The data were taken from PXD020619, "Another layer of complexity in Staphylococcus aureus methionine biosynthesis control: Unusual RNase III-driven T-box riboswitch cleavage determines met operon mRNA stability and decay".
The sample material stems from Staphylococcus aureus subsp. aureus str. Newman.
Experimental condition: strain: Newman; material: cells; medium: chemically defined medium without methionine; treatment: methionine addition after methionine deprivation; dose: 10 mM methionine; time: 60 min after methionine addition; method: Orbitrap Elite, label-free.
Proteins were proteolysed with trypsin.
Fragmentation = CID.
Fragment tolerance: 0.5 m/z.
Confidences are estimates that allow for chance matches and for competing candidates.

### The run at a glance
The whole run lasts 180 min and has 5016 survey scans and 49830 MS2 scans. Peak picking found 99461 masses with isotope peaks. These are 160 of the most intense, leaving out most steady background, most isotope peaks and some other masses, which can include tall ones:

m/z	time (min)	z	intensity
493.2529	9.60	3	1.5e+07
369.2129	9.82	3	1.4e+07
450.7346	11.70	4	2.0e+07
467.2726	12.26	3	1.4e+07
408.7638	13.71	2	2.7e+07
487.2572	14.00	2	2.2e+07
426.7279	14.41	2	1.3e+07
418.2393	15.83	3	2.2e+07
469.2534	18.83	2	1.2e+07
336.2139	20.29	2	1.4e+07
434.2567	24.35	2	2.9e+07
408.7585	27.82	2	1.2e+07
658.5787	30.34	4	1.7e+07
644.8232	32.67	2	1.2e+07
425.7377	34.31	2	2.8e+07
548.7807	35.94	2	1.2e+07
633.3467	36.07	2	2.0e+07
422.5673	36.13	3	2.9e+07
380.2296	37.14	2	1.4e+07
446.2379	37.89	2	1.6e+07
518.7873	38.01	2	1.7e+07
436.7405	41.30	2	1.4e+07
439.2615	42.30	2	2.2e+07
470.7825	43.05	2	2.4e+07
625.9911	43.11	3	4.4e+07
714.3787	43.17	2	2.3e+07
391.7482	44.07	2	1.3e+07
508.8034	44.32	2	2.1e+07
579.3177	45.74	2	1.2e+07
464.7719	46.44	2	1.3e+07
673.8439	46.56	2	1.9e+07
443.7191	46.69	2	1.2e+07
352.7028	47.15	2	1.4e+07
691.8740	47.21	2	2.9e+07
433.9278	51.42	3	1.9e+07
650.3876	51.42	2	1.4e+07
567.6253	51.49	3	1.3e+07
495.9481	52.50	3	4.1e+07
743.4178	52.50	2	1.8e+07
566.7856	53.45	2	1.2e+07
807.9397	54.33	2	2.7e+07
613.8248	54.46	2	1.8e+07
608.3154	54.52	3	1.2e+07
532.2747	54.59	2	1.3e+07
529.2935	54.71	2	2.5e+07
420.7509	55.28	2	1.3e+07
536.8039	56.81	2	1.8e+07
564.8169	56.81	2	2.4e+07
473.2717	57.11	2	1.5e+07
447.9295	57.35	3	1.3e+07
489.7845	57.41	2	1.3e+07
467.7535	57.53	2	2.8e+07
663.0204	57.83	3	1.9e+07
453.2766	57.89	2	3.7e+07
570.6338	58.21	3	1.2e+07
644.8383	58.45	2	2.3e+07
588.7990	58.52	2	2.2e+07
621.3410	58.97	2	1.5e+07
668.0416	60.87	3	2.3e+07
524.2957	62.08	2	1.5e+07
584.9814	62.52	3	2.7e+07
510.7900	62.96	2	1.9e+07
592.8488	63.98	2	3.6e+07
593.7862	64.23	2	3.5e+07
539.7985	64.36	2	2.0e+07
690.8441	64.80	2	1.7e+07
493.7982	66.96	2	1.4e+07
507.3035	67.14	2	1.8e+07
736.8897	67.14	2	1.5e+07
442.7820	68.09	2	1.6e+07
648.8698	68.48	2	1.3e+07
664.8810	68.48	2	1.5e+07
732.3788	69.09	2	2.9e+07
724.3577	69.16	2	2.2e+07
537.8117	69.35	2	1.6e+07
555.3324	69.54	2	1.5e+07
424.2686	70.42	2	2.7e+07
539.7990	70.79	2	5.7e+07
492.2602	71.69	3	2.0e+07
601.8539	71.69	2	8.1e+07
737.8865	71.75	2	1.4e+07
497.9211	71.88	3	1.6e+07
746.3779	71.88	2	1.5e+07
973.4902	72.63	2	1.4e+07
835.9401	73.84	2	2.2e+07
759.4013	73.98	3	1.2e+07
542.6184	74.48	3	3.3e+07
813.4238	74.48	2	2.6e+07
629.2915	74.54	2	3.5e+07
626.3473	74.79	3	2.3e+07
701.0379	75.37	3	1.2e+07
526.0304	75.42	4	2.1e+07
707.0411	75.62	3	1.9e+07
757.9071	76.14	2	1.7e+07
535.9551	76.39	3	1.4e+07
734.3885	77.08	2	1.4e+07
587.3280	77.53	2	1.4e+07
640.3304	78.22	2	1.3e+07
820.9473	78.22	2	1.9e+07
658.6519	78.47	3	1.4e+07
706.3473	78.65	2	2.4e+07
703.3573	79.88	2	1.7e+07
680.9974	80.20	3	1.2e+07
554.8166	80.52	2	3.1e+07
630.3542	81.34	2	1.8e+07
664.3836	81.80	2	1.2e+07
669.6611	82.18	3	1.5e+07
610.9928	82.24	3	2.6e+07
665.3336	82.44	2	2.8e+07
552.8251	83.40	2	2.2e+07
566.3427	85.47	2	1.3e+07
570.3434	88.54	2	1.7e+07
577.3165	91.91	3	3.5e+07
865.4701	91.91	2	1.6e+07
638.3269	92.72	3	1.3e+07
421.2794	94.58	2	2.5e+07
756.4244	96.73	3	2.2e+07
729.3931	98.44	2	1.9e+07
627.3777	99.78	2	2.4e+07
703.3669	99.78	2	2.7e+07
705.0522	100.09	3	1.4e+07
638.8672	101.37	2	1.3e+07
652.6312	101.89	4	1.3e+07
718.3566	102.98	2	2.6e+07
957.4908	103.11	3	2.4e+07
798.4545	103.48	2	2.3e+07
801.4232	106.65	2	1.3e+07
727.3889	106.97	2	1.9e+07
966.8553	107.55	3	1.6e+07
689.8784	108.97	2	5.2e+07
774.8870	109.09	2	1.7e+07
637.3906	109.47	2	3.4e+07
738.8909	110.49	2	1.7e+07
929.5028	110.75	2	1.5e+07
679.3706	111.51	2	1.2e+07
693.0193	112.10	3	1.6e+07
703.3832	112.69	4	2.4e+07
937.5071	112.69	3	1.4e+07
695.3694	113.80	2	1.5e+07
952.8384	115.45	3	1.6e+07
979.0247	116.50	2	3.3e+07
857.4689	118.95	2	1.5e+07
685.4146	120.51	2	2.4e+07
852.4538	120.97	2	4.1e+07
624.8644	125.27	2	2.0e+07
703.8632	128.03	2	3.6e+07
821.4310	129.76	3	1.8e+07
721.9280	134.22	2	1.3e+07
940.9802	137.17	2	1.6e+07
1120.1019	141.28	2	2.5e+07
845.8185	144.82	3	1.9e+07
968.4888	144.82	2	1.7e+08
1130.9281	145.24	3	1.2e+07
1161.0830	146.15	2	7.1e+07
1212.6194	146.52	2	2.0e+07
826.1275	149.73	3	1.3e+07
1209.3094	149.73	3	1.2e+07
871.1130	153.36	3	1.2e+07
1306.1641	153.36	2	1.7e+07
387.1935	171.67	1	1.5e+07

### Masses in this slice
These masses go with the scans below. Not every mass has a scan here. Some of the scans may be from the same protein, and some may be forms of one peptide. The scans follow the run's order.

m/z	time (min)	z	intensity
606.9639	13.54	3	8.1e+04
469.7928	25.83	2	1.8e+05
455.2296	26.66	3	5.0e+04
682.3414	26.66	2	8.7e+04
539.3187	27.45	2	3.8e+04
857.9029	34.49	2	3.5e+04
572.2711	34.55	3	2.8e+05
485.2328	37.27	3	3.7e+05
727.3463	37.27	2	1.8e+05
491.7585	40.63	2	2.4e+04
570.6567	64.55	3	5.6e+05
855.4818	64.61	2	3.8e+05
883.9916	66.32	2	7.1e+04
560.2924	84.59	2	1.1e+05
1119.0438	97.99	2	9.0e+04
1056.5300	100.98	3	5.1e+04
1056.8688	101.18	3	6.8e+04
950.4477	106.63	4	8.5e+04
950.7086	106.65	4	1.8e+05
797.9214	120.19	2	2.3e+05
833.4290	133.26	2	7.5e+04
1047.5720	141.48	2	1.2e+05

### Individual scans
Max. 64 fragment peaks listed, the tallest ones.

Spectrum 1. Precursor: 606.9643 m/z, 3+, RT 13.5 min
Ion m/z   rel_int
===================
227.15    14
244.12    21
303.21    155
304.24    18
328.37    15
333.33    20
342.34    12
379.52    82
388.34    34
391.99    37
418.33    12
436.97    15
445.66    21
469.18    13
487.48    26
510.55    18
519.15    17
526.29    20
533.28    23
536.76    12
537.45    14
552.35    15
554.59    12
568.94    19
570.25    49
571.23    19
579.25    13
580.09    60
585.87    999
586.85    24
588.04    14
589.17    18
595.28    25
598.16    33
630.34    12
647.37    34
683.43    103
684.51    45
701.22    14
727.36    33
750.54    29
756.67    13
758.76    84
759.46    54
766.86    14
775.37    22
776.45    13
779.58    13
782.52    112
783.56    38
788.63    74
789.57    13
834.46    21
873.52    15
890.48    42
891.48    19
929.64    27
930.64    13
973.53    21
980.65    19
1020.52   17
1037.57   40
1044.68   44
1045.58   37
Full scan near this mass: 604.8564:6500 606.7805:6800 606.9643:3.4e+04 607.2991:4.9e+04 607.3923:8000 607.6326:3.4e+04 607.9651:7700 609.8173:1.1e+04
Peak assignments:
* 303.21 = y2 +KR
* 533.28 = y4 +DD
* 647.37 = y5 +N
* 775.37 = y6 +Q
* 388.34 = y6²⁺
* 890.48 = y7 +D
* 1037.57 = y8 +M[+15.9949]
* 788.63 = y13²⁺
* 244.12 = b2 +SR
* 570.25 = b5 +PQT
* 683.43 = b6 +I
* 782.52 = b7 +V
* 391.99 = b7²⁺
* 929.64 = b8 +M[+15.9949]
* 1044.68 = b9 +D
* 758.76 = b13²⁺
* 379.52 = y9³⁺ or y6-H2O²⁺
* 571.23 = b5 13C
* 684.51 = b6 13C
* 776.45 = y6 13C
* 783.56 = b7 13C
* 891.48 = y7 13C
* 930.64 = b8 13C
* 1045.58 = b9 13C
Match: SRPQTIVM[+15.9949]DQNDDKR 0.99
Source protein: NERD domain-containing protein (NWMN_1679, A0A0H3K8W5)

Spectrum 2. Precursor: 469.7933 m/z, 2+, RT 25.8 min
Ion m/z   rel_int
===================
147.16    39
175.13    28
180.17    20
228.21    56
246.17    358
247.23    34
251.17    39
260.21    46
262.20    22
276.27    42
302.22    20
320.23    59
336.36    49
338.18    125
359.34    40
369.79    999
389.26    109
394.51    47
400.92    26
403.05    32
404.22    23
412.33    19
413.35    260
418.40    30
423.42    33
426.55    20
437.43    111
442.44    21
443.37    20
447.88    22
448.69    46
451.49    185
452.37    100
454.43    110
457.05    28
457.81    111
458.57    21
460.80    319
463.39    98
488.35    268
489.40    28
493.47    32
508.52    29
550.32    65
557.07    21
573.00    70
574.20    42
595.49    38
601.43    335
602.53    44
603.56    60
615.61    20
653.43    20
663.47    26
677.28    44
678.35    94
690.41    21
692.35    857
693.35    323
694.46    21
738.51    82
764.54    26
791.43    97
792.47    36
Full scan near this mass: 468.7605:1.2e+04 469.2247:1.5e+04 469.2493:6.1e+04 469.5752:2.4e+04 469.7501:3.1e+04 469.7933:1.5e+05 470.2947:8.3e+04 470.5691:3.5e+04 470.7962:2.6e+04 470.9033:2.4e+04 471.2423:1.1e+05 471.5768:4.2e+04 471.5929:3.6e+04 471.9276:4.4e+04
Peak assignments:
* 175.13 = y1 +R
* 276.27 = y2 +T
* 389.26 = y3 +L
* 488.35 = y4 +V
* 601.43 = y5 +L
* 738.51 = y6 +H
* 369.79 = y6²⁺
* 413.35 = y7²⁺ +S
* 338.18 = b3 +ISH
* 550.32 = b5 +LV
* 663.47 = b6 +L
* 764.54 = b7 +T
* 320.23 = b3-H2O
* 460.80 = precursor-H2O²⁺
* 489.40 = y4 13C
* 602.53 = y5 13C
Match: ISHLVLTR 0.50; ISHIVLTR 0.50
Source protein: NERD domain-containing protein (NWMN_1679, A0A0H3K8W5)

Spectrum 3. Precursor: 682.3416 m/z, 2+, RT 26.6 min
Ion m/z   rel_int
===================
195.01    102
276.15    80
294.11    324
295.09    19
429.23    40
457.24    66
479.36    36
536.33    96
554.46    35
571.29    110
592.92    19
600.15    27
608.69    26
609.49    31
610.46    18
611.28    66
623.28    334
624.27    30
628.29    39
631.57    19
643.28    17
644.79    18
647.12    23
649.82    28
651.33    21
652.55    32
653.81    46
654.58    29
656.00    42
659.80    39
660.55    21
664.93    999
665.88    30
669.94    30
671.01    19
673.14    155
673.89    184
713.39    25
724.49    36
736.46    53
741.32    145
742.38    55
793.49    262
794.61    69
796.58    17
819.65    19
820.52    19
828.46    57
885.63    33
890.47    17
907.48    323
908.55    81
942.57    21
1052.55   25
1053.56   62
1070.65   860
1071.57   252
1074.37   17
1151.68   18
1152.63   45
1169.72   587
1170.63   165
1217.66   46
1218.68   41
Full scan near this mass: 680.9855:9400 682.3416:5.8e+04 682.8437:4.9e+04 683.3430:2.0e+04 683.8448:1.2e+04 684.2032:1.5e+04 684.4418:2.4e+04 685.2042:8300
Peak assignments:
* 479.36 = y4
* 536.33 = y5 +G
* 623.28 = y6 +S
* 736.46 = y7 +I
* 793.49 = y8 +G
* 907.48 = y9 +N
* 1070.65 = y10 +Y
* 1169.72 = y11 +V
* 653.81 = y12²⁺ +H
* 195.01 = b2 +GH
* 457.24 = b4 +VY
* 571.29 = b5 +N
* 628.29 = b6 +G
* 741.32 = b7 +I
* 828.46 = b8 +S
* 885.63 = b9 +G
* 942.57 = b10 +G
* 1217.66 = b12 +QF
* 1152.63 = y11-NH3
* 611.28 = b6-NH3
* 724.49 = b7-NH3
* 429.23 = a4
* 713.39 = a7
* 276.15 = b3-H2O or y2-H2O
* 294.11 = y2 or b3
* 673.14 = precursor-H2O²⁺
* 624.27 = y6 13C
* 742.38 = b7 13C
* 794.61 = y8 13C
* 908.55 = y9 13C
* 1071.57 = y10 13C
* 1170.63 = y11 13C
* 1218.68 = b12 13C
Match: GHVYNGISGGQFK 0.99
Source protein: NERD domain-containing protein (NWMN_1679, A0A0H3K8W5)

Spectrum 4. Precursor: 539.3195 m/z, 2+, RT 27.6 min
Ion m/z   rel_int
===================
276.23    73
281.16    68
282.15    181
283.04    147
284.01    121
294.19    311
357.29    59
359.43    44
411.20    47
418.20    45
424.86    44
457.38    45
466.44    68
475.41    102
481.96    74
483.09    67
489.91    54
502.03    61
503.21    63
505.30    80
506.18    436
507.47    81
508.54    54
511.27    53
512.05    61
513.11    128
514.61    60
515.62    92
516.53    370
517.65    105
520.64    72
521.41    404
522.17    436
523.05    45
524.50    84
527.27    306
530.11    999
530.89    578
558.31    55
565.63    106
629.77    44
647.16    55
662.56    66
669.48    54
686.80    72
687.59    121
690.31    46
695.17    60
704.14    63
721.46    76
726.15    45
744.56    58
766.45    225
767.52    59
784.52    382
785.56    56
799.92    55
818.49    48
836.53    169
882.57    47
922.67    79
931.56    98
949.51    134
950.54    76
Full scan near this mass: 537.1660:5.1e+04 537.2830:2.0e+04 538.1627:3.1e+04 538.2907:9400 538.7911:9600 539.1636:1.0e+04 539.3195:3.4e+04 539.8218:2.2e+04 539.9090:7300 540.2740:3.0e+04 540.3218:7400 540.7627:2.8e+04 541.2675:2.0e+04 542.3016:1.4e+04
Peak assignments:
* 294.19 = y2 +FK
* 721.46 = y6
* 836.53 = y7 +D
* 949.51 = y8 +L
* 475.41 = y8²⁺
* 357.29 = b3 +KLD
* 669.48 = b6 +AIK
* 784.52 = b7 +D
* 931.56 = b8 +F
* 276.23 = y2-H2O
* 818.49 = y7-H2O
* 411.20 = b4-NH3
* 766.45 = b7-H2O
* 530.11 = precursor-H2O²⁺
* 785.56 = b7 13C
* 950.54 = y8 13C
Match: KLDAIKDFK 0.98
Source protein: Uncharacterized protein (NWMN_2030, A0A0H3KI05)

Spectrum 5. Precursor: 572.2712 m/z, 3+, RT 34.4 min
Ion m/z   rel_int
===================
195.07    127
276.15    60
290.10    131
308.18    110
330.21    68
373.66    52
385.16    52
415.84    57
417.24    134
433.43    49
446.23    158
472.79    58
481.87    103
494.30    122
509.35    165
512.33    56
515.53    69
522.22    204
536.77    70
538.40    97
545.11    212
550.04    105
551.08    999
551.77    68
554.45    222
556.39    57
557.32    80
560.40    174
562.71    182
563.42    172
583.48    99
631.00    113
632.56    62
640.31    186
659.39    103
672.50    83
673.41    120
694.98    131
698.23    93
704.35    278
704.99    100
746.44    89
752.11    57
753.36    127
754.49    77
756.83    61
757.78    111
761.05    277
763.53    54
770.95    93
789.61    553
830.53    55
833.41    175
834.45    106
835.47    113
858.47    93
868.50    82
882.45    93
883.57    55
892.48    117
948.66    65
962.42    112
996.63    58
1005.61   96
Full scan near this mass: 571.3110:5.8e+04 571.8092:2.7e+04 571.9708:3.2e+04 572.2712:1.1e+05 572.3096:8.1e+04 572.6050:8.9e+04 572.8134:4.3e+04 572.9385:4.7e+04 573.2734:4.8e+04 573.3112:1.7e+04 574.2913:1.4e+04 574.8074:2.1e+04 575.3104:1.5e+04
Peak assignments:
* 522.22 = y4
* 659.39 = y5 +H
* 330.21 = y5²⁺
* 746.44 = y6 +S
* 373.66 = y6²⁺
* 833.41 = y7 +S
* 417.24 = y7²⁺
* 962.42 = y8 +E
* 481.87 = y8²⁺
* 538.40 = y9²⁺ +I
* 631.00 = y12²⁺ +GAG
* 704.35 = y13²⁺ +F
* 761.05 = y14²⁺ +L
* 789.61 = y15²⁺ +G
* 195.07 = b2 +HG
* 308.18 = b3 +L
* 512.33 = b5 +FG
* 640.31 = b7 +AG
* 753.36 = b8 +I
* 882.45 = b9 +E
* 770.95 = b15²⁺
* 472.79 = y8-H2O²⁺
* 290.10 = b3-H2O
* 494.30 = b5-H2O
* 754.49 = b8 13C
* 834.45 = y7 13C
* 883.57 = b9 13C
Match: HGLFGAGIESSHAM[+15.9949]ER 0.99
Source protein: Uncharacterized protein (NWMN_1278, A0A0H3K8J2)

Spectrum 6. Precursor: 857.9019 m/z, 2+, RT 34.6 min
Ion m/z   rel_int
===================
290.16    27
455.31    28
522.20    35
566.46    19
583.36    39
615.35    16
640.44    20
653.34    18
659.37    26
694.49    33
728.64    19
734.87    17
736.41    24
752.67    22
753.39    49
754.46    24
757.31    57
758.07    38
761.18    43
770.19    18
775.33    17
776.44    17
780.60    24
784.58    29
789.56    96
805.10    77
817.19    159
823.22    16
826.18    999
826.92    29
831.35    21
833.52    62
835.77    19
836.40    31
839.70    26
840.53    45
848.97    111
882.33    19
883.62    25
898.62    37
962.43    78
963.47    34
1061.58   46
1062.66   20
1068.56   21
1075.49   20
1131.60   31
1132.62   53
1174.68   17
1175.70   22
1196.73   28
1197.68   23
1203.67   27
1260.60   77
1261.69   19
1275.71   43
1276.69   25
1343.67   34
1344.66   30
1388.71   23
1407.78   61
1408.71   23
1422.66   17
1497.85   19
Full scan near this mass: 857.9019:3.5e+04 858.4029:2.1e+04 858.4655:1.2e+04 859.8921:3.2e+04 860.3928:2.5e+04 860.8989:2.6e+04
Same neutral mass as scan 5, at another charge and at about the same time. Shared peaks include that scan's b7, b8, y4, y5, y7, y8 and y15²⁺.
Peak assignments:
* 522.20 = y4
* 659.37 = y5 +H
* 833.52 = y7 +SS
* 962.43 = y8 +E
* 1132.62 = y10 +GI
* 1203.67 = y11 +A
* 1260.60 = y12 +G
* 1407.78 = y13 +F
* 789.56 = y15²⁺ +GL
* 455.31 = b4
* 583.36 = b6 +GA
* 640.44 = b7 +G
* 753.39 = b8 +I
* 290.16 = b3-H2O
* 1175.70 = b12-H2O
* 848.97 = precursor-H2O²⁺
* 754.46 = b8 13C
* 963.47 = y8 13C
* 1261.69 = y12 13C
* 1408.71 = y13 13C
Match: HGLFGAGIESSHAM[+15.9949]ER 0.99
Source protein: Uncharacterized protein (NWMN_1278, A0A0H3K8J2)

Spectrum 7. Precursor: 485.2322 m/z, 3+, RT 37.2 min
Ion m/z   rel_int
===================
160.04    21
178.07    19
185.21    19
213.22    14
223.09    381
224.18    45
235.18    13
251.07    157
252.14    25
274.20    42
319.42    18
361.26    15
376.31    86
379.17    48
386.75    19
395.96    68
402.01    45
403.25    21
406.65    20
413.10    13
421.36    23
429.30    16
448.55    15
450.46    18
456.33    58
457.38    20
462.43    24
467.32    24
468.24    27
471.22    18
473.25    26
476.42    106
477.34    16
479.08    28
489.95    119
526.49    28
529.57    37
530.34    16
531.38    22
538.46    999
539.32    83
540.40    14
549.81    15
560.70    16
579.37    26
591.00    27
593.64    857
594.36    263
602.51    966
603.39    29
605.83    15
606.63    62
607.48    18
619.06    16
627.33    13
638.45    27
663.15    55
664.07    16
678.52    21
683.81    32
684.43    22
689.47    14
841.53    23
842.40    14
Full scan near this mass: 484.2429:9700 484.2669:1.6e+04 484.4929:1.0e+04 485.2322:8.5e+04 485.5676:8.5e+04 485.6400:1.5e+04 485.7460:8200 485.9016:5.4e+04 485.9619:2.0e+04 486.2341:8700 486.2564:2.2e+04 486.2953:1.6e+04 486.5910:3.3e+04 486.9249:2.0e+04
Peak assignments:
* 274.20 = y2 +VR
* 531.38 = y4 +QE
* 678.52 = y5 +F
* 841.53 = y6 +Y
* 421.36 = y6²⁺
* 489.95 = y7²⁺ +H
* 538.46 = y8²⁺ +P
* 602.51 = y9²⁺ +Q
* 683.81 = y10²⁺ +Y
* 251.07 = b2 +SY
* 379.17 = b3 +Q
* 476.42 = b4 +P
* 462.43 = b7²⁺ +HYF
* 526.49 = b8²⁺ +Q
* 591.00 = b9²⁺ +E
* 223.09 = a2
* 477.34 = b4 13C
* 842.40 = y6 13C
Match: SYQPHYFQEVR 0.99
Source protein: Cytidine deaminase (NWMN_1471, A0A0H3K8E4)

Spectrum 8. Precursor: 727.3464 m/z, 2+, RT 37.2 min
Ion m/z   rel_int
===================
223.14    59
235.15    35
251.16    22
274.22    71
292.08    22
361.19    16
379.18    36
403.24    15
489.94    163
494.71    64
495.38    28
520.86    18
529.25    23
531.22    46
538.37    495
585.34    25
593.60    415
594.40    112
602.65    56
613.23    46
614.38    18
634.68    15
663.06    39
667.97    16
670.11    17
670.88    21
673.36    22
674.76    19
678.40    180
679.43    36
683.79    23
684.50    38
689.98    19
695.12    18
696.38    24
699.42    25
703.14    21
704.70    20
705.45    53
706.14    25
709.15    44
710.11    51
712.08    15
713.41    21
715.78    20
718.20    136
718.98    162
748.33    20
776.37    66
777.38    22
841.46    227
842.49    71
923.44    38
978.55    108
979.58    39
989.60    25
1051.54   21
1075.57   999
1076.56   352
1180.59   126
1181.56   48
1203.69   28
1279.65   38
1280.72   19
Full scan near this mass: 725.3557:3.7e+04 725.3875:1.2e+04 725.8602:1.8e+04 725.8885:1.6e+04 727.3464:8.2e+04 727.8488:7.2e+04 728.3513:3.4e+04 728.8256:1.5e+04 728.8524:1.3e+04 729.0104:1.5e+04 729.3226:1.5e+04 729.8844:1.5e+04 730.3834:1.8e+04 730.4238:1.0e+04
The same neutral mass as scan 7, in a different charge state and at about the same time. Recurring here: scan 7's b2, b3, y2, y4, y5, y6, y7²⁺ and y8²⁺.
Peak assignments:
* 274.22 = y2 +VR
* 403.24 = y3 +E
* 531.22 = y4 +Q
* 678.40 = y5 +F
* 841.46 = y6 +Y
* 978.55 = y7 +H
* 489.94 = y7²⁺
* 1075.57 = y8 +P
* 538.37 = y8²⁺
* 1203.69 = y9 +Q
* 251.16 = b2 +SY
* 379.18 = b3 +Q
* 613.23 = b5 +PH
* 776.37 = b6 +Y
* 923.44 = b7 +F
* 1051.54 = b8 +Q
* 1180.59 = b9 +E
* 1279.65 = b10 +V
* 593.60 = y9-H2O²⁺
* 361.19 = b3-H2O
* 223.14 = a2
* 585.34 = a5
* 748.33 = a6
* 718.20 = precursor-H2O²⁺
* 614.38 = b5 13C
* 679.43 = y5 13C
* 777.38 = b6 13C
* 842.49 = y6 13C
* 979.58 = y7 13C
* 1076.56 = y8 13C
* 1181.56 = b9 13C
* 1280.72 = b10 13C
Match: SYQPHYFQEVR 0.99
Source protein: Cytidine deaminase (NWMN_1471, A0A0H3K8E4)

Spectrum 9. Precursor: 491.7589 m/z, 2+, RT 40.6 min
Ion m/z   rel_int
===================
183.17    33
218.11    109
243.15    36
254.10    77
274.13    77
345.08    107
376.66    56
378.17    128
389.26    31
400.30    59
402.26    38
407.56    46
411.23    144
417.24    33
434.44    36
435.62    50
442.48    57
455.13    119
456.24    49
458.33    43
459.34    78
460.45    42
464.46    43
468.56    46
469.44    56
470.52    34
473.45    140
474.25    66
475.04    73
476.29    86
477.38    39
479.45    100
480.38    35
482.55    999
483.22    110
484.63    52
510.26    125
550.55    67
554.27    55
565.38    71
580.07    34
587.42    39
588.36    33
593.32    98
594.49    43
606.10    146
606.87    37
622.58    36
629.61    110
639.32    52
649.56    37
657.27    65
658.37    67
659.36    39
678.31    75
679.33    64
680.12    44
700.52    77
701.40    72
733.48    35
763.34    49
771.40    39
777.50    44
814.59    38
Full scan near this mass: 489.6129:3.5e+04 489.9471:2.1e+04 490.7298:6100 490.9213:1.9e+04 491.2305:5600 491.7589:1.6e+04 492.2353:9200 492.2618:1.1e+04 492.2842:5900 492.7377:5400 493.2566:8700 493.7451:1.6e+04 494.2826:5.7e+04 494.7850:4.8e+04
Peak assignments: nothing assigned
Match: no confident match

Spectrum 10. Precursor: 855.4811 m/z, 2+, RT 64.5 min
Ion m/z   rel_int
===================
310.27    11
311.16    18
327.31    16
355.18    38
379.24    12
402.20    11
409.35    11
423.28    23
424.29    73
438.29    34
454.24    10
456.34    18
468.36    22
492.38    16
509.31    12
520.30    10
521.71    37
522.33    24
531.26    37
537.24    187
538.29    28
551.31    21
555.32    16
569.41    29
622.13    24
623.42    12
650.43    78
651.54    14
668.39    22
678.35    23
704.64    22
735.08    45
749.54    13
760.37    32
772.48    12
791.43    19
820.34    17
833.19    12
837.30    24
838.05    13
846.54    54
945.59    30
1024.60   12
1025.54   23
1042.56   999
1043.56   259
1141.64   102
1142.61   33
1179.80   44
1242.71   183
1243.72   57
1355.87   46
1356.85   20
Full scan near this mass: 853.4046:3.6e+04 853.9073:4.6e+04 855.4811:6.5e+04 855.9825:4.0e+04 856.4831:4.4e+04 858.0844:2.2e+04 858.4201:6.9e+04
Peak assignments:
* 531.26 = y4
* 760.37 = y6 +ND
* 945.59 = y8 +GK
* 1042.56 = y9 +P
* 1141.64 = y10 +V
* 1242.71 = y11 +T
* 622.13 = y11²⁺
* 1355.87 = y12 +I
* 678.35 = y12²⁺
* 735.08 = y13²⁺ +L
* 355.18 = b4
* 468.36 = b5 +I
* 569.41 = b6 +T
* 668.39 = b7 +V
* 1179.80 = b12
* 1025.54 = y9-NH3
* 551.31 = b6-H2O
* 650.43 = b7-H2O
* 846.54 = precursor-H2O²⁺
* 651.54 = b7-H2O 13C
* 1043.56 = y9 13C
* 1142.61 = y10 13C
* 1243.72 = y11 13C
* 1356.85 = y12 13C
Match: GALLITVPGKNDEVQR 0.99
Source protein: Uncharacterized protein (NWMN_1278, A0A0H3K8J2)

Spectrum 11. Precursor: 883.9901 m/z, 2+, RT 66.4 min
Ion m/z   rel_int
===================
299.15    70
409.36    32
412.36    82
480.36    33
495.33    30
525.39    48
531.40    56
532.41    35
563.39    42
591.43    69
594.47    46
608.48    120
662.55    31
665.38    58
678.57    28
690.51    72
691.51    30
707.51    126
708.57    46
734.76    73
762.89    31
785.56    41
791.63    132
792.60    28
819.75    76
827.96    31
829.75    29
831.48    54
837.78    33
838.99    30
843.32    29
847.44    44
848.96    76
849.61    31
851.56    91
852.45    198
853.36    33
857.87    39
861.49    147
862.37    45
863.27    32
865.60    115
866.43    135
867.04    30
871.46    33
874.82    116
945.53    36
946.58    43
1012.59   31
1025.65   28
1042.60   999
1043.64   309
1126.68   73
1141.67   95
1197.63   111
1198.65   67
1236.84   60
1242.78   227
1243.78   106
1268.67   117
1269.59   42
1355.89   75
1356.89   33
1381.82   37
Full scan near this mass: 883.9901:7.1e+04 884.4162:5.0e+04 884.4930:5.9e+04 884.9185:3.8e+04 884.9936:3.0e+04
Compared with scan 10, this peptide measures about 57.02 Da heavier. Recurring here: that scan's y4, y8, y9, y10, y11, y12 and y12²⁺. Moved by the same mass: scan 10's b4 to 412.36, b5 to 525.39, b12 to 1236.84.
Peak assignments:
* 531.40 = y4
* 945.53 = y8
* 1042.60 = y9 +P
* 1141.67 = y10 +V
* 1242.78 = y11 +T
* 1355.89 = y12 +I
* 678.57 = y12²⁺
* 791.63 = y14²⁺ +LL
* 299.15 = b3 +[+57.0215]-GAL
* 412.36 = b4 +L
* 525.39 = b5 +I
* 1236.84 = b12
* 871.46 = y7-NH3
* 1025.65 = y9-NH3
* 608.48 = b6-H2O
* 707.51 = b7-H2O
* 861.49 = b9-H2O
* 851.56 = a9
* 874.82 = precursor-H2O²⁺
* 708.57 = b7-H2O 13C
* 862.37 = b9-H2O 13C
* 1043.64 = y9 13C
* 1243.78 = y11 13C
* 1356.89 = y12 13C
Match: [+57.0215]-GALLITVPGKNDEVQR 0.65
Source protein: Uncharacterized protein (NWMN_1278, A0A0H3K8J2), if the peptide is right

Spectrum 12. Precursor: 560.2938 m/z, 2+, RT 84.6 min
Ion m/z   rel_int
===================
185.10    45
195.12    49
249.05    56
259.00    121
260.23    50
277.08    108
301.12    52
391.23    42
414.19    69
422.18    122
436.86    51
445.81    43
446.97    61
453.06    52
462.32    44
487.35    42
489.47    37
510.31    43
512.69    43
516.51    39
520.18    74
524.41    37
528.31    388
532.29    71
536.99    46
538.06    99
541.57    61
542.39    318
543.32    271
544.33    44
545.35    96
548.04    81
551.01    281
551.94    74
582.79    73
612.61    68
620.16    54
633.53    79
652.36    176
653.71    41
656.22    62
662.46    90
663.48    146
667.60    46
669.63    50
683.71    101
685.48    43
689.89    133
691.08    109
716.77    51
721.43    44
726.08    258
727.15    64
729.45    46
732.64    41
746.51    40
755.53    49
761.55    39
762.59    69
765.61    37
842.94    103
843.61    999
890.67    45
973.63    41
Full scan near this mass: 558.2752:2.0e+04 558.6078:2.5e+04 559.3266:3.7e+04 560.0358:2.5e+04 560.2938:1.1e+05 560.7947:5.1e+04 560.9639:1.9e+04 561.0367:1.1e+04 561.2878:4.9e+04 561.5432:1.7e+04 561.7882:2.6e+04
Peak assignments:
* 391.23 = y3 +MIK
* 520.18 = y4 +E
* 633.53 = y5 +L
* 746.51 = y6 +I
* 843.61 = y7 +P
* 422.18 = y7²⁺
* 277.08 = b2 +M[+15.9949]E
* 487.35 = b4 +PI
* 973.63 = b8
* 259.00 = b2-H2O
* 249.05 = a2
Match: M[+15.9949]EPILEMIK 0.99
Source protein: Uncharacterized protein (NWMN_1278, A0A0H3K8J2)

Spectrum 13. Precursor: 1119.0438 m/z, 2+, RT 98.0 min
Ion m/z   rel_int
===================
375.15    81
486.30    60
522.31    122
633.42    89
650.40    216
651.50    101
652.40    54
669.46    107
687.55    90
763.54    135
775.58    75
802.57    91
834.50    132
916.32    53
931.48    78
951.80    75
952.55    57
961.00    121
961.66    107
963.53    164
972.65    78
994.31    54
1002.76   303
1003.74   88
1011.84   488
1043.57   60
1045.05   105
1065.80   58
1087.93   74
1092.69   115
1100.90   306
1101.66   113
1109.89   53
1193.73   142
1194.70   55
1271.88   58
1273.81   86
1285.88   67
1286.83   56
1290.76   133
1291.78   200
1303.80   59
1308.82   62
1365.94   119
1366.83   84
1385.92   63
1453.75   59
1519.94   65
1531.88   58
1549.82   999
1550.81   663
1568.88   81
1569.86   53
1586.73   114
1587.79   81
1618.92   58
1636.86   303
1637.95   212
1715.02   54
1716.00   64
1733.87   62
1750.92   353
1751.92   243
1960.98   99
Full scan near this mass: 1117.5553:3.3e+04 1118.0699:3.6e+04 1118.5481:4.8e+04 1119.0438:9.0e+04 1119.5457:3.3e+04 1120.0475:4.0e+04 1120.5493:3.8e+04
Peak assignments:
* 375.15 = y3 +VEK
* 522.31 = y4 +F
* 650.40 = y5 +Q
* 763.54 = y6 +I
* 834.50 = y7 +A
* 963.53 = y8 +E
* 1092.69 = y9 +E
* 1193.73 = y10 +T
* 1308.82 = y11 +D
* 1549.82 = y14 +PSG
* 775.58 = y14²⁺
* 1636.86 = y15 +S
* 1750.92 = y16 +N
* 961.00 = y18²⁺ +GI
* 1011.84 = y19²⁺ +T
* 486.30 = b5
* 687.55 = b7 +NS
* 1043.57 = b11
* 1273.81 = b13 +TE
* 1586.73 = b16 +EAI
* 1715.02 = b17 +Q
* 1960.98 = b19 +FV
* 633.42 = y5-NH3
* 1290.76 = y11-H2O
* 1531.88 = y14-H2O
* 1618.92 = y15-H2O
* 1733.87 = y16-NH3
* 1002.76 = y19-H2O²⁺
* 669.46 = b7-H2O
* 1568.88 = b16-H2O
* 651.50 = y5 13C
* 1194.70 = y10 13C
* 1550.81 = y14 13C
* 1587.79 = b16 13C
* 1637.95 = y15 13C
* 1716.00 = b17 13C
* 1751.92 = y16 13C
Match: TLTGINSPSGDTEEAIQFVEK as its M+1 isotope 0.90
Source protein: Uncharacterized protein (NWMN_1278, A0A0H3K8J2)

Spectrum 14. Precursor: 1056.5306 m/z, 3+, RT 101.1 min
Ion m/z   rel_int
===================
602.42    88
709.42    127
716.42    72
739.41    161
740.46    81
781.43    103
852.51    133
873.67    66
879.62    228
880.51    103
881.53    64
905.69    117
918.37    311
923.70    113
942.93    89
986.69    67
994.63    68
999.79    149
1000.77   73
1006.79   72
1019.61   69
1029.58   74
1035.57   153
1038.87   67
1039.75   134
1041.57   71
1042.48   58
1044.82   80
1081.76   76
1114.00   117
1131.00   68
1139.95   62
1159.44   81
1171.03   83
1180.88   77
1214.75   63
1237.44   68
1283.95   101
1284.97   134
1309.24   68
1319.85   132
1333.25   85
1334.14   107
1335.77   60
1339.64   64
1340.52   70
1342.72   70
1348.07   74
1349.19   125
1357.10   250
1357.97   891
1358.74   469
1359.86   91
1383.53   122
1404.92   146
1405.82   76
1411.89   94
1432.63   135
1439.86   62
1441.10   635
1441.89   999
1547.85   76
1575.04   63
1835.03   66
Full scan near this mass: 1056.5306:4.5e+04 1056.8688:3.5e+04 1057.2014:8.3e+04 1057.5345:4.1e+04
Peak assignments:
* 602.42 = y6
* 739.41 = y7 +H
* 852.51 = y8 +L
* 923.70 = y9 +A
* 994.63 = y10 +A
* 1081.76 = y11 +S
* 1411.89 = y15
* 1575.04 = y16 +Y
* 1835.03 = y18 +PY
* 918.37 = y18²⁺
* 1357.10 = y25²⁺
* 1283.95 = b23²⁺
* 1383.53 = b26²⁺ +AGA
* 1441.10 = b27²⁺ +D
* 1404.92 = y26-H2O²⁺
* 1039.75 = b9-H2O
* 999.79 = y19²⁺ or b17-H2O²⁺
* 1114.00 = y21²⁺ or b20-H2O²⁺
* 740.46 = y7 13C
Match: INNIPYKVDIYPYYGSDASAALHAGADIR 0.99
Source protein: Uncharacterized protein (NWMN_1278, A0A0H3K8J2)

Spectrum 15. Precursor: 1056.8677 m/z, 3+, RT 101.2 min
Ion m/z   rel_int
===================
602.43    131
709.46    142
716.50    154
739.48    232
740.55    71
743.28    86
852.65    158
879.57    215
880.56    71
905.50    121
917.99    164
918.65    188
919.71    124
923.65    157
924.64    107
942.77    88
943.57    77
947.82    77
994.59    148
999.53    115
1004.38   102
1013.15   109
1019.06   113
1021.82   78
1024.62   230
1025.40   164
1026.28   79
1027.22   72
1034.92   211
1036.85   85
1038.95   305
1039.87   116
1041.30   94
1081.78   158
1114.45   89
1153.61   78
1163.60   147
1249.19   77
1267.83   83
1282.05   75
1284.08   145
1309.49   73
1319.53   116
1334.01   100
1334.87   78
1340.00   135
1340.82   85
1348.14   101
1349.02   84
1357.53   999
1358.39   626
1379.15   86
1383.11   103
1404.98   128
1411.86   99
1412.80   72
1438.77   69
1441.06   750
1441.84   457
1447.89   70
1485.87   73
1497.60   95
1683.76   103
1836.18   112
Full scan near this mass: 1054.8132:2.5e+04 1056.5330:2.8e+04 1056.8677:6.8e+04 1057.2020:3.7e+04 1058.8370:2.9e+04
Peak assignments:
* 602.43 = y6
* 739.48 = y7 +H
* 852.65 = y8 +L
* 923.65 = y9 +A
* 994.59 = y10 +A
* 1081.78 = y11 +S
* 1267.83 = y13 +DA
* 1411.86 = y15 +GS
* 917.99 = y18²⁺ +PYY
* 999.53 = y19²⁺ +Y
* 1357.53 = y25²⁺
* 716.50 = b6
* 879.57 = b14²⁺
* 1441.06 = b27²⁺
* 1404.98 = y26-H2O²⁺
* 942.77 = b16-H2O²⁺
* 1348.14 = b25²⁺ or y25-H2O²⁺
* 740.55 = y7 13C
* 924.64 = y9 13C
* 1412.80 = y15 13C
Match: IN[+0.9840]NIPYKVDIYPYYGSDASAALHAGADIR 0.40; INN[+0.9840]IPYKVDIYPYYGSDASAALHAGADIR 0.30; INNIPYKVDIYPYYGSDASAALHAGADIR as its M+1 isotope 0.20
Source protein: Uncharacterized protein (NWMN_1278, A0A0H3K8J2)

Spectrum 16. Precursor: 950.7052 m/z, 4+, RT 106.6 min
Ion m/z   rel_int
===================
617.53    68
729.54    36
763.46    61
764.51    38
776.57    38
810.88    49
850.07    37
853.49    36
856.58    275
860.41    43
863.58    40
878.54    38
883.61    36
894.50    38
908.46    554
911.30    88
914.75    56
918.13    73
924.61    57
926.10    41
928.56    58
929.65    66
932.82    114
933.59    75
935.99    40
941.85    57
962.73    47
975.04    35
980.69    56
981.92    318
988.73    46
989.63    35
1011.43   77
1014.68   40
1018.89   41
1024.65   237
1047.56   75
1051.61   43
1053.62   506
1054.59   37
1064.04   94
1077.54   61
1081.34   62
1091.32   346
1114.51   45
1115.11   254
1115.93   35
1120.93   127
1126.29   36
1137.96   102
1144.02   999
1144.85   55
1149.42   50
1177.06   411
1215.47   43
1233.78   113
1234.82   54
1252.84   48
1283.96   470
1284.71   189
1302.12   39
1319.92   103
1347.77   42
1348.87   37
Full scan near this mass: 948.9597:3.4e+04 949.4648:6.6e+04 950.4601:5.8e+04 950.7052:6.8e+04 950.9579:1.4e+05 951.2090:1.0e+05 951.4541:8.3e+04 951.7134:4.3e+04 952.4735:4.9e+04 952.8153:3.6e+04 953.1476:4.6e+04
Peak assignments:
* 894.50 = y8
* 911.30 = y17²⁺
* 1283.96 = y24²⁺
* 908.46 = y25³⁺ +R
* 1091.32 = y30³⁺
* 1144.02 = y32³⁺ +SA
* 729.54 = b8
* 1077.54 = b11 +QGY
* 1233.78 = b12 +R
* 1053.62 = y29³⁺ or b31-H2O³⁺
* 1234.82 = b12 13C
Match: ASLVSAISQGYRPGDFESITVTVDADKPSSPC[+57.0215]GAC[+57.0215]R as its M+1 isotope 0.50; ASLVSAISQ[+0.9840]GYRPGDFESITVTVDADKPSSPC[+57.0215]GAC[+57.0215]R 0.10; ASLVSAISQGYR[+0.9840]PGDFESITVTVDADKPSSPC[+57.0215]GAC[+57.0215]R 0.10
Source protein: Cytidine deaminase (NWMN_1471, A0A0H3K8E4), if the peptide is right

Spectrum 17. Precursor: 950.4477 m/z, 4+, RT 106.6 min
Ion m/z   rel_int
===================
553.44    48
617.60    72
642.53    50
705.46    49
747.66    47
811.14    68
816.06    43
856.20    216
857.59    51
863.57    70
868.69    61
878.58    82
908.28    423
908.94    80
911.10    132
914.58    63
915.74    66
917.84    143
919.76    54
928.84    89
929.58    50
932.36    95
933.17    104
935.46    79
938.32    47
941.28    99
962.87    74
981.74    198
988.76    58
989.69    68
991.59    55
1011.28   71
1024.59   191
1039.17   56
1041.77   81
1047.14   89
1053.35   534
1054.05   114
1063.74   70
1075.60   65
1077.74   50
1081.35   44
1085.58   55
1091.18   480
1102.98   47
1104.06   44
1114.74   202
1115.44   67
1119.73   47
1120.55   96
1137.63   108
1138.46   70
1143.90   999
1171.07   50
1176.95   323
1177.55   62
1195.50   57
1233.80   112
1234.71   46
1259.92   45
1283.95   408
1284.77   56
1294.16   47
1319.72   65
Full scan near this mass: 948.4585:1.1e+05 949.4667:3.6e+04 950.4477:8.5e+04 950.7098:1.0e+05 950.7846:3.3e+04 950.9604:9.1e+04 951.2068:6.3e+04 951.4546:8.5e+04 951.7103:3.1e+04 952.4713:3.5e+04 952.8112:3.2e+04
Peak assignments:
* 911.10 = y17²⁺
* 1075.60 = y20²⁺ +ESI
* 1283.95 = y24²⁺
* 856.20 = y24³⁺
* 908.28 = y25³⁺ +R
* 1024.59 = y28³⁺ +QGY
* 1053.35 = y29³⁺ +S
* 1091.18 = y30³⁺ +I
* 1114.74 = y31³⁺ +A
* 1143.90 = y32³⁺ +S
* 1176.95 = y33³⁺ +V
* 642.53 = b7
* 857.59 = b9 +SQ
* 914.58 = b10 +G
* 1077.74 = b11 +Y
* 1233.80 = b12 +R
* 981.74 = y27³⁺ or b19-NH3²⁺
Match: ASLVSAISQGYRPGDFESITVTVDADKPSSPC[+57.0215]GAC[+57.0215]R 0.90
Source protein: Cytidine deaminase (NWMN_1471, A0A0H3K8E4)

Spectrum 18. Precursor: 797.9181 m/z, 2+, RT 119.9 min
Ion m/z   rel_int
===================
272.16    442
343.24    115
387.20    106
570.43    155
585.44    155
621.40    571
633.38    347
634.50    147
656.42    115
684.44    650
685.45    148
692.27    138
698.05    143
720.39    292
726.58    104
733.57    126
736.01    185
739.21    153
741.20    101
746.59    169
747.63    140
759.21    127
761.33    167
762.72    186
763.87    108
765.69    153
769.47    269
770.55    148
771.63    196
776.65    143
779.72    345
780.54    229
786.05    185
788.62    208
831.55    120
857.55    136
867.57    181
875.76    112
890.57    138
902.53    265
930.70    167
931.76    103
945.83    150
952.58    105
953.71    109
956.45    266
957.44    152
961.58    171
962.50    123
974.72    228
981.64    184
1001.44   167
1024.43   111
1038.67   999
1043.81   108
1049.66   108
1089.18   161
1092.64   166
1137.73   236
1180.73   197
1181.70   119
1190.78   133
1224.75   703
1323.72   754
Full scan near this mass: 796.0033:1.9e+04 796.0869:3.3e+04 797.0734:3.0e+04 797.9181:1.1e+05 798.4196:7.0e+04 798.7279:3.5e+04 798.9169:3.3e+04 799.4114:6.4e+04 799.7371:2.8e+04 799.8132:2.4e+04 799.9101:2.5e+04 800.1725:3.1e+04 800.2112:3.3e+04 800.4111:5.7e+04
Peak assignments:
* 272.16 = y2 +PR
* 387.20 = y3 +D
* 621.40 = y5 +SF
* 720.39 = y6 +V
* 867.57 = y7 +F
* 981.64 = y8 +N
* 1038.67 = y9 +G
* 1137.73 = y10 +V
* 1224.75 = y11 +S
* 698.05 = y13²⁺ +GI
* 974.72 = b10
* 1323.72 = b13 +SFD
* 857.55 = b9-H2O
* 1190.78 = b12-H2O
* 1180.73 = a12
Match: SLGISVGNFVSFDPR 0.99
Source protein: Uncharacterized protein (NWMN_1278, A0A0H3K8J2)

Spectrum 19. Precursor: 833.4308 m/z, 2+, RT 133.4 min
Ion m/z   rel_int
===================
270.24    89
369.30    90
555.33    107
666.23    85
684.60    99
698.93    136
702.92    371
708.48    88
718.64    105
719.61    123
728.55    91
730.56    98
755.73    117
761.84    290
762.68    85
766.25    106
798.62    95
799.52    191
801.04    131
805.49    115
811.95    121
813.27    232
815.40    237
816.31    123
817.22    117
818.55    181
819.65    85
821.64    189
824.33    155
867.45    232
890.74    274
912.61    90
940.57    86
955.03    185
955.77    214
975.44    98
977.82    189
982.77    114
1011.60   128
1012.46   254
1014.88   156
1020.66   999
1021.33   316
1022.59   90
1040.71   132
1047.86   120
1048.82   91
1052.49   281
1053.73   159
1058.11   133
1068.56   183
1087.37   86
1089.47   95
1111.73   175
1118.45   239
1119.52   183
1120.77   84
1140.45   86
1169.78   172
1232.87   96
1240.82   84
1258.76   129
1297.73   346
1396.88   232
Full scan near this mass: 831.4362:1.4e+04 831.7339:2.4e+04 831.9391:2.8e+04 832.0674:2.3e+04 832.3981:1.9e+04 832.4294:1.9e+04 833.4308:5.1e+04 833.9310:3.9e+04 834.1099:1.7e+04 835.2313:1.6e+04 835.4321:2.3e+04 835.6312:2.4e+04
Peak assignments:
* 555.33 = y4
* 684.60 = y5 +E
* 799.52 = y6 +D
* 912.61 = y7 +L
* 1040.71 = y8 +Q
* 1169.78 = y9 +E
* 1297.73 = y11 +GA
* 1396.88 = y12 +V
* 755.73 = y13²⁺ +L
* 270.24 = b2 +[+57.0215]-VL
* 369.30 = b3 +V
* 982.77 = b9
* 1111.73 = b10 +E
* 1258.76 = b11 +F
* 1022.59 = y8-H2O
* 1240.82 = y10 or b11-H2O
Match: [+57.0215]-VLVGAEQLDEFFNK 0.85
Source protein: NERD domain-containing protein (NWMN_1679, A0A0H3K8W5)

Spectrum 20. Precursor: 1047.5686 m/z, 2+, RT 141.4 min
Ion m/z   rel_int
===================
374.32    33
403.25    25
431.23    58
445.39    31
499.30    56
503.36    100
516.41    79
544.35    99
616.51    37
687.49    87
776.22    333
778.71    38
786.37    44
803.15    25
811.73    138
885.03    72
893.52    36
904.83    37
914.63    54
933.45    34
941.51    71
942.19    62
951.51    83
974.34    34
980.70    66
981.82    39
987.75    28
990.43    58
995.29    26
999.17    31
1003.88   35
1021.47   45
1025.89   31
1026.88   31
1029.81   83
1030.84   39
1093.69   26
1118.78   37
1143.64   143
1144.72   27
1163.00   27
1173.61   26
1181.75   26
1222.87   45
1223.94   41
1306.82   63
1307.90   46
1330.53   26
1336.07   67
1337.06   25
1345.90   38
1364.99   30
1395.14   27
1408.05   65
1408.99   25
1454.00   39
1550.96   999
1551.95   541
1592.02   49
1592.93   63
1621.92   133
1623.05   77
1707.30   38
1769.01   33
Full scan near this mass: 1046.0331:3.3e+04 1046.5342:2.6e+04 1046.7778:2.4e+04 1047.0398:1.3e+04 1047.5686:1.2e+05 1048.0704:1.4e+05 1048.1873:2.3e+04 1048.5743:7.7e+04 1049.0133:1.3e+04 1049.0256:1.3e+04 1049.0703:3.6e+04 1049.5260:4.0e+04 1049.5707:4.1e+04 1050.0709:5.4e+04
Peak assignments:
* 503.36 = y4
* 616.51 = y5 +L
* 687.49 = y6 +A
* 786.37 = y7 +V
* 914.63 = y8 +Q
* 1029.81 = y9 +D
* 1143.64 = y10 +N
* 1306.82 = y11 +Y
* 1454.00 = y12 +F
* 1550.96 = y13 +P
* 776.22 = y13²⁺
* 1621.92 = y14 +A
* 811.73 = y14²⁺
* 1769.01 = y15 +F
* 885.03 = y15²⁺
* 544.35 = b5
* 951.51 = b8 +PFY
* 1592.02 = b14
* 445.39 = a4
* 516.41 = a5
* 1030.84 = y9 13C
* 1144.72 = y10 13C
* 1307.90 = y11 13C
* 1551.95 = y13 13C
* 1623.05 = y14 13C
Match: VLLFAPFYNDQVALDIQK 0.99
Source protein: Uncharacterized protein (NWMN_2030, A0A0H3KI05)

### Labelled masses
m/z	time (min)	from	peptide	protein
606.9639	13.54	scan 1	SRPQTIVM[+15.9949]DQNDDKR	NERD domain-containing protein (A0A0H3K8W5)
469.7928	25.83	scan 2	ISHLVLTR (I or L uncertain)	NERD domain-containing protein (A0A0H3K8W5)
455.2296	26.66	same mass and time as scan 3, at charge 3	GHVYNGISGGQFK	NERD domain-containing protein (A0A0H3K8W5)
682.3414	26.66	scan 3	GHVYNGISGGQFK	NERD domain-containing protein (A0A0H3K8W5)
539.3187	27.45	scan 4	KLDAIKDFK	Uncharacterized protein (A0A0H3KI05)
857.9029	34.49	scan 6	HGLFGAGIESSHAM[+15.9949]ER	Uncharacterized protein (A0A0H3K8J2)
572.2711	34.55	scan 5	HGLFGAGIESSHAM[+15.9949]ER	Uncharacterized protein (A0A0H3K8J2)
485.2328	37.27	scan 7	SYQPHYFQEVR	Cytidine deaminase (A0A0H3K8E4)
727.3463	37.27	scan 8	SYQPHYFQEVR	Cytidine deaminase (A0A0H3K8E4)
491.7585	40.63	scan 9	unknown	-
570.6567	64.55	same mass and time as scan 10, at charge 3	GALLITVPGKNDEVQR	Uncharacterized protein (A0A0H3K8J2)
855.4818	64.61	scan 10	GALLITVPGKNDEVQR	Uncharacterized protein (A0A0H3K8J2)
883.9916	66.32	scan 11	[+57.0215]-GALLITVPGKNDEVQR (uncertain)	Uncharacterized protein (A0A0H3K8J2), if the peptide is right
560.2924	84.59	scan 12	M[+15.9949]EPILEMIK	Uncharacterized protein (A0A0H3K8J2)
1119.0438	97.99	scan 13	TLTGINSPSGDTEEAIQFVEK as its M+1 isotope	Uncharacterized protein (A0A0H3K8J2)
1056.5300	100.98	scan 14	INNIPYKVDIYPYYGSDASAALHAGADIR	Uncharacterized protein (A0A0H3K8J2)
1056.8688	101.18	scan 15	IN[+0.9840]NIPYKVDIYPYYGSDASAALHAGADIR (uncertain)	Uncharacterized protein (A0A0H3K8J2)
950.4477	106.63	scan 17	ASLVSAISQGYRPGDFESITVTVDADKPSSPC[+57.0215]GAC[+57.0215]R	Cytidine deaminase (A0A0H3K8E4)
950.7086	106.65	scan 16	ASLVSAISQGYRPGDFESITVTVDADKPSSPC[+57.0215]GAC[+57.0215]R as its M+1 isotope (only a guess)	Cytidine deaminase (A0A0H3K8E4), if the peptide is right
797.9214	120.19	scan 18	SLGISVGNFVSFDPR	Uncharacterized protein (A0A0H3K8J2)
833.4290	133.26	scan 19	[+57.0215]-VLVGAEQLDEFFNK	NERD domain-containing protein (A0A0H3K8W5)
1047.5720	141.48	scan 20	VLLFAPFYNDQVALDIQK	Uncharacterized protein (A0A0H3KI05)

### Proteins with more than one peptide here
- Scans 1, 2, 3 and 19: 4 peptides of NERD domain-containing protein (NWMN_1679, A0A0H3K8W5). These scans cover residues 143-150, 163-175, 192-206 and 264-277 of its 302 residues.
- Scans 4 and 20: 2 peptides of Uncharacterized protein (NWMN_2030, A0A0H3KI05). These scans cover residues 67-75 and 83-100 of its 173 residues.
- Scans 5, 6, 10, 12, 13, 14, 15 and 18: 6 peptides of Uncharacterized protein (NWMN_1278, A0A0H3K8J2). These scans cover residues 1-30, 45-60, 153-167 and 277-321 of its 343 residues. Scan 11 may belong here too.
- Scans 7, 8 and 17: 2 peptides of Cytidine deaminase (NWMN_1471, A0A0H3K8E4). These scans cover residues 2-12 and 58-93 of its 134 residues. Scan 16 may belong here too.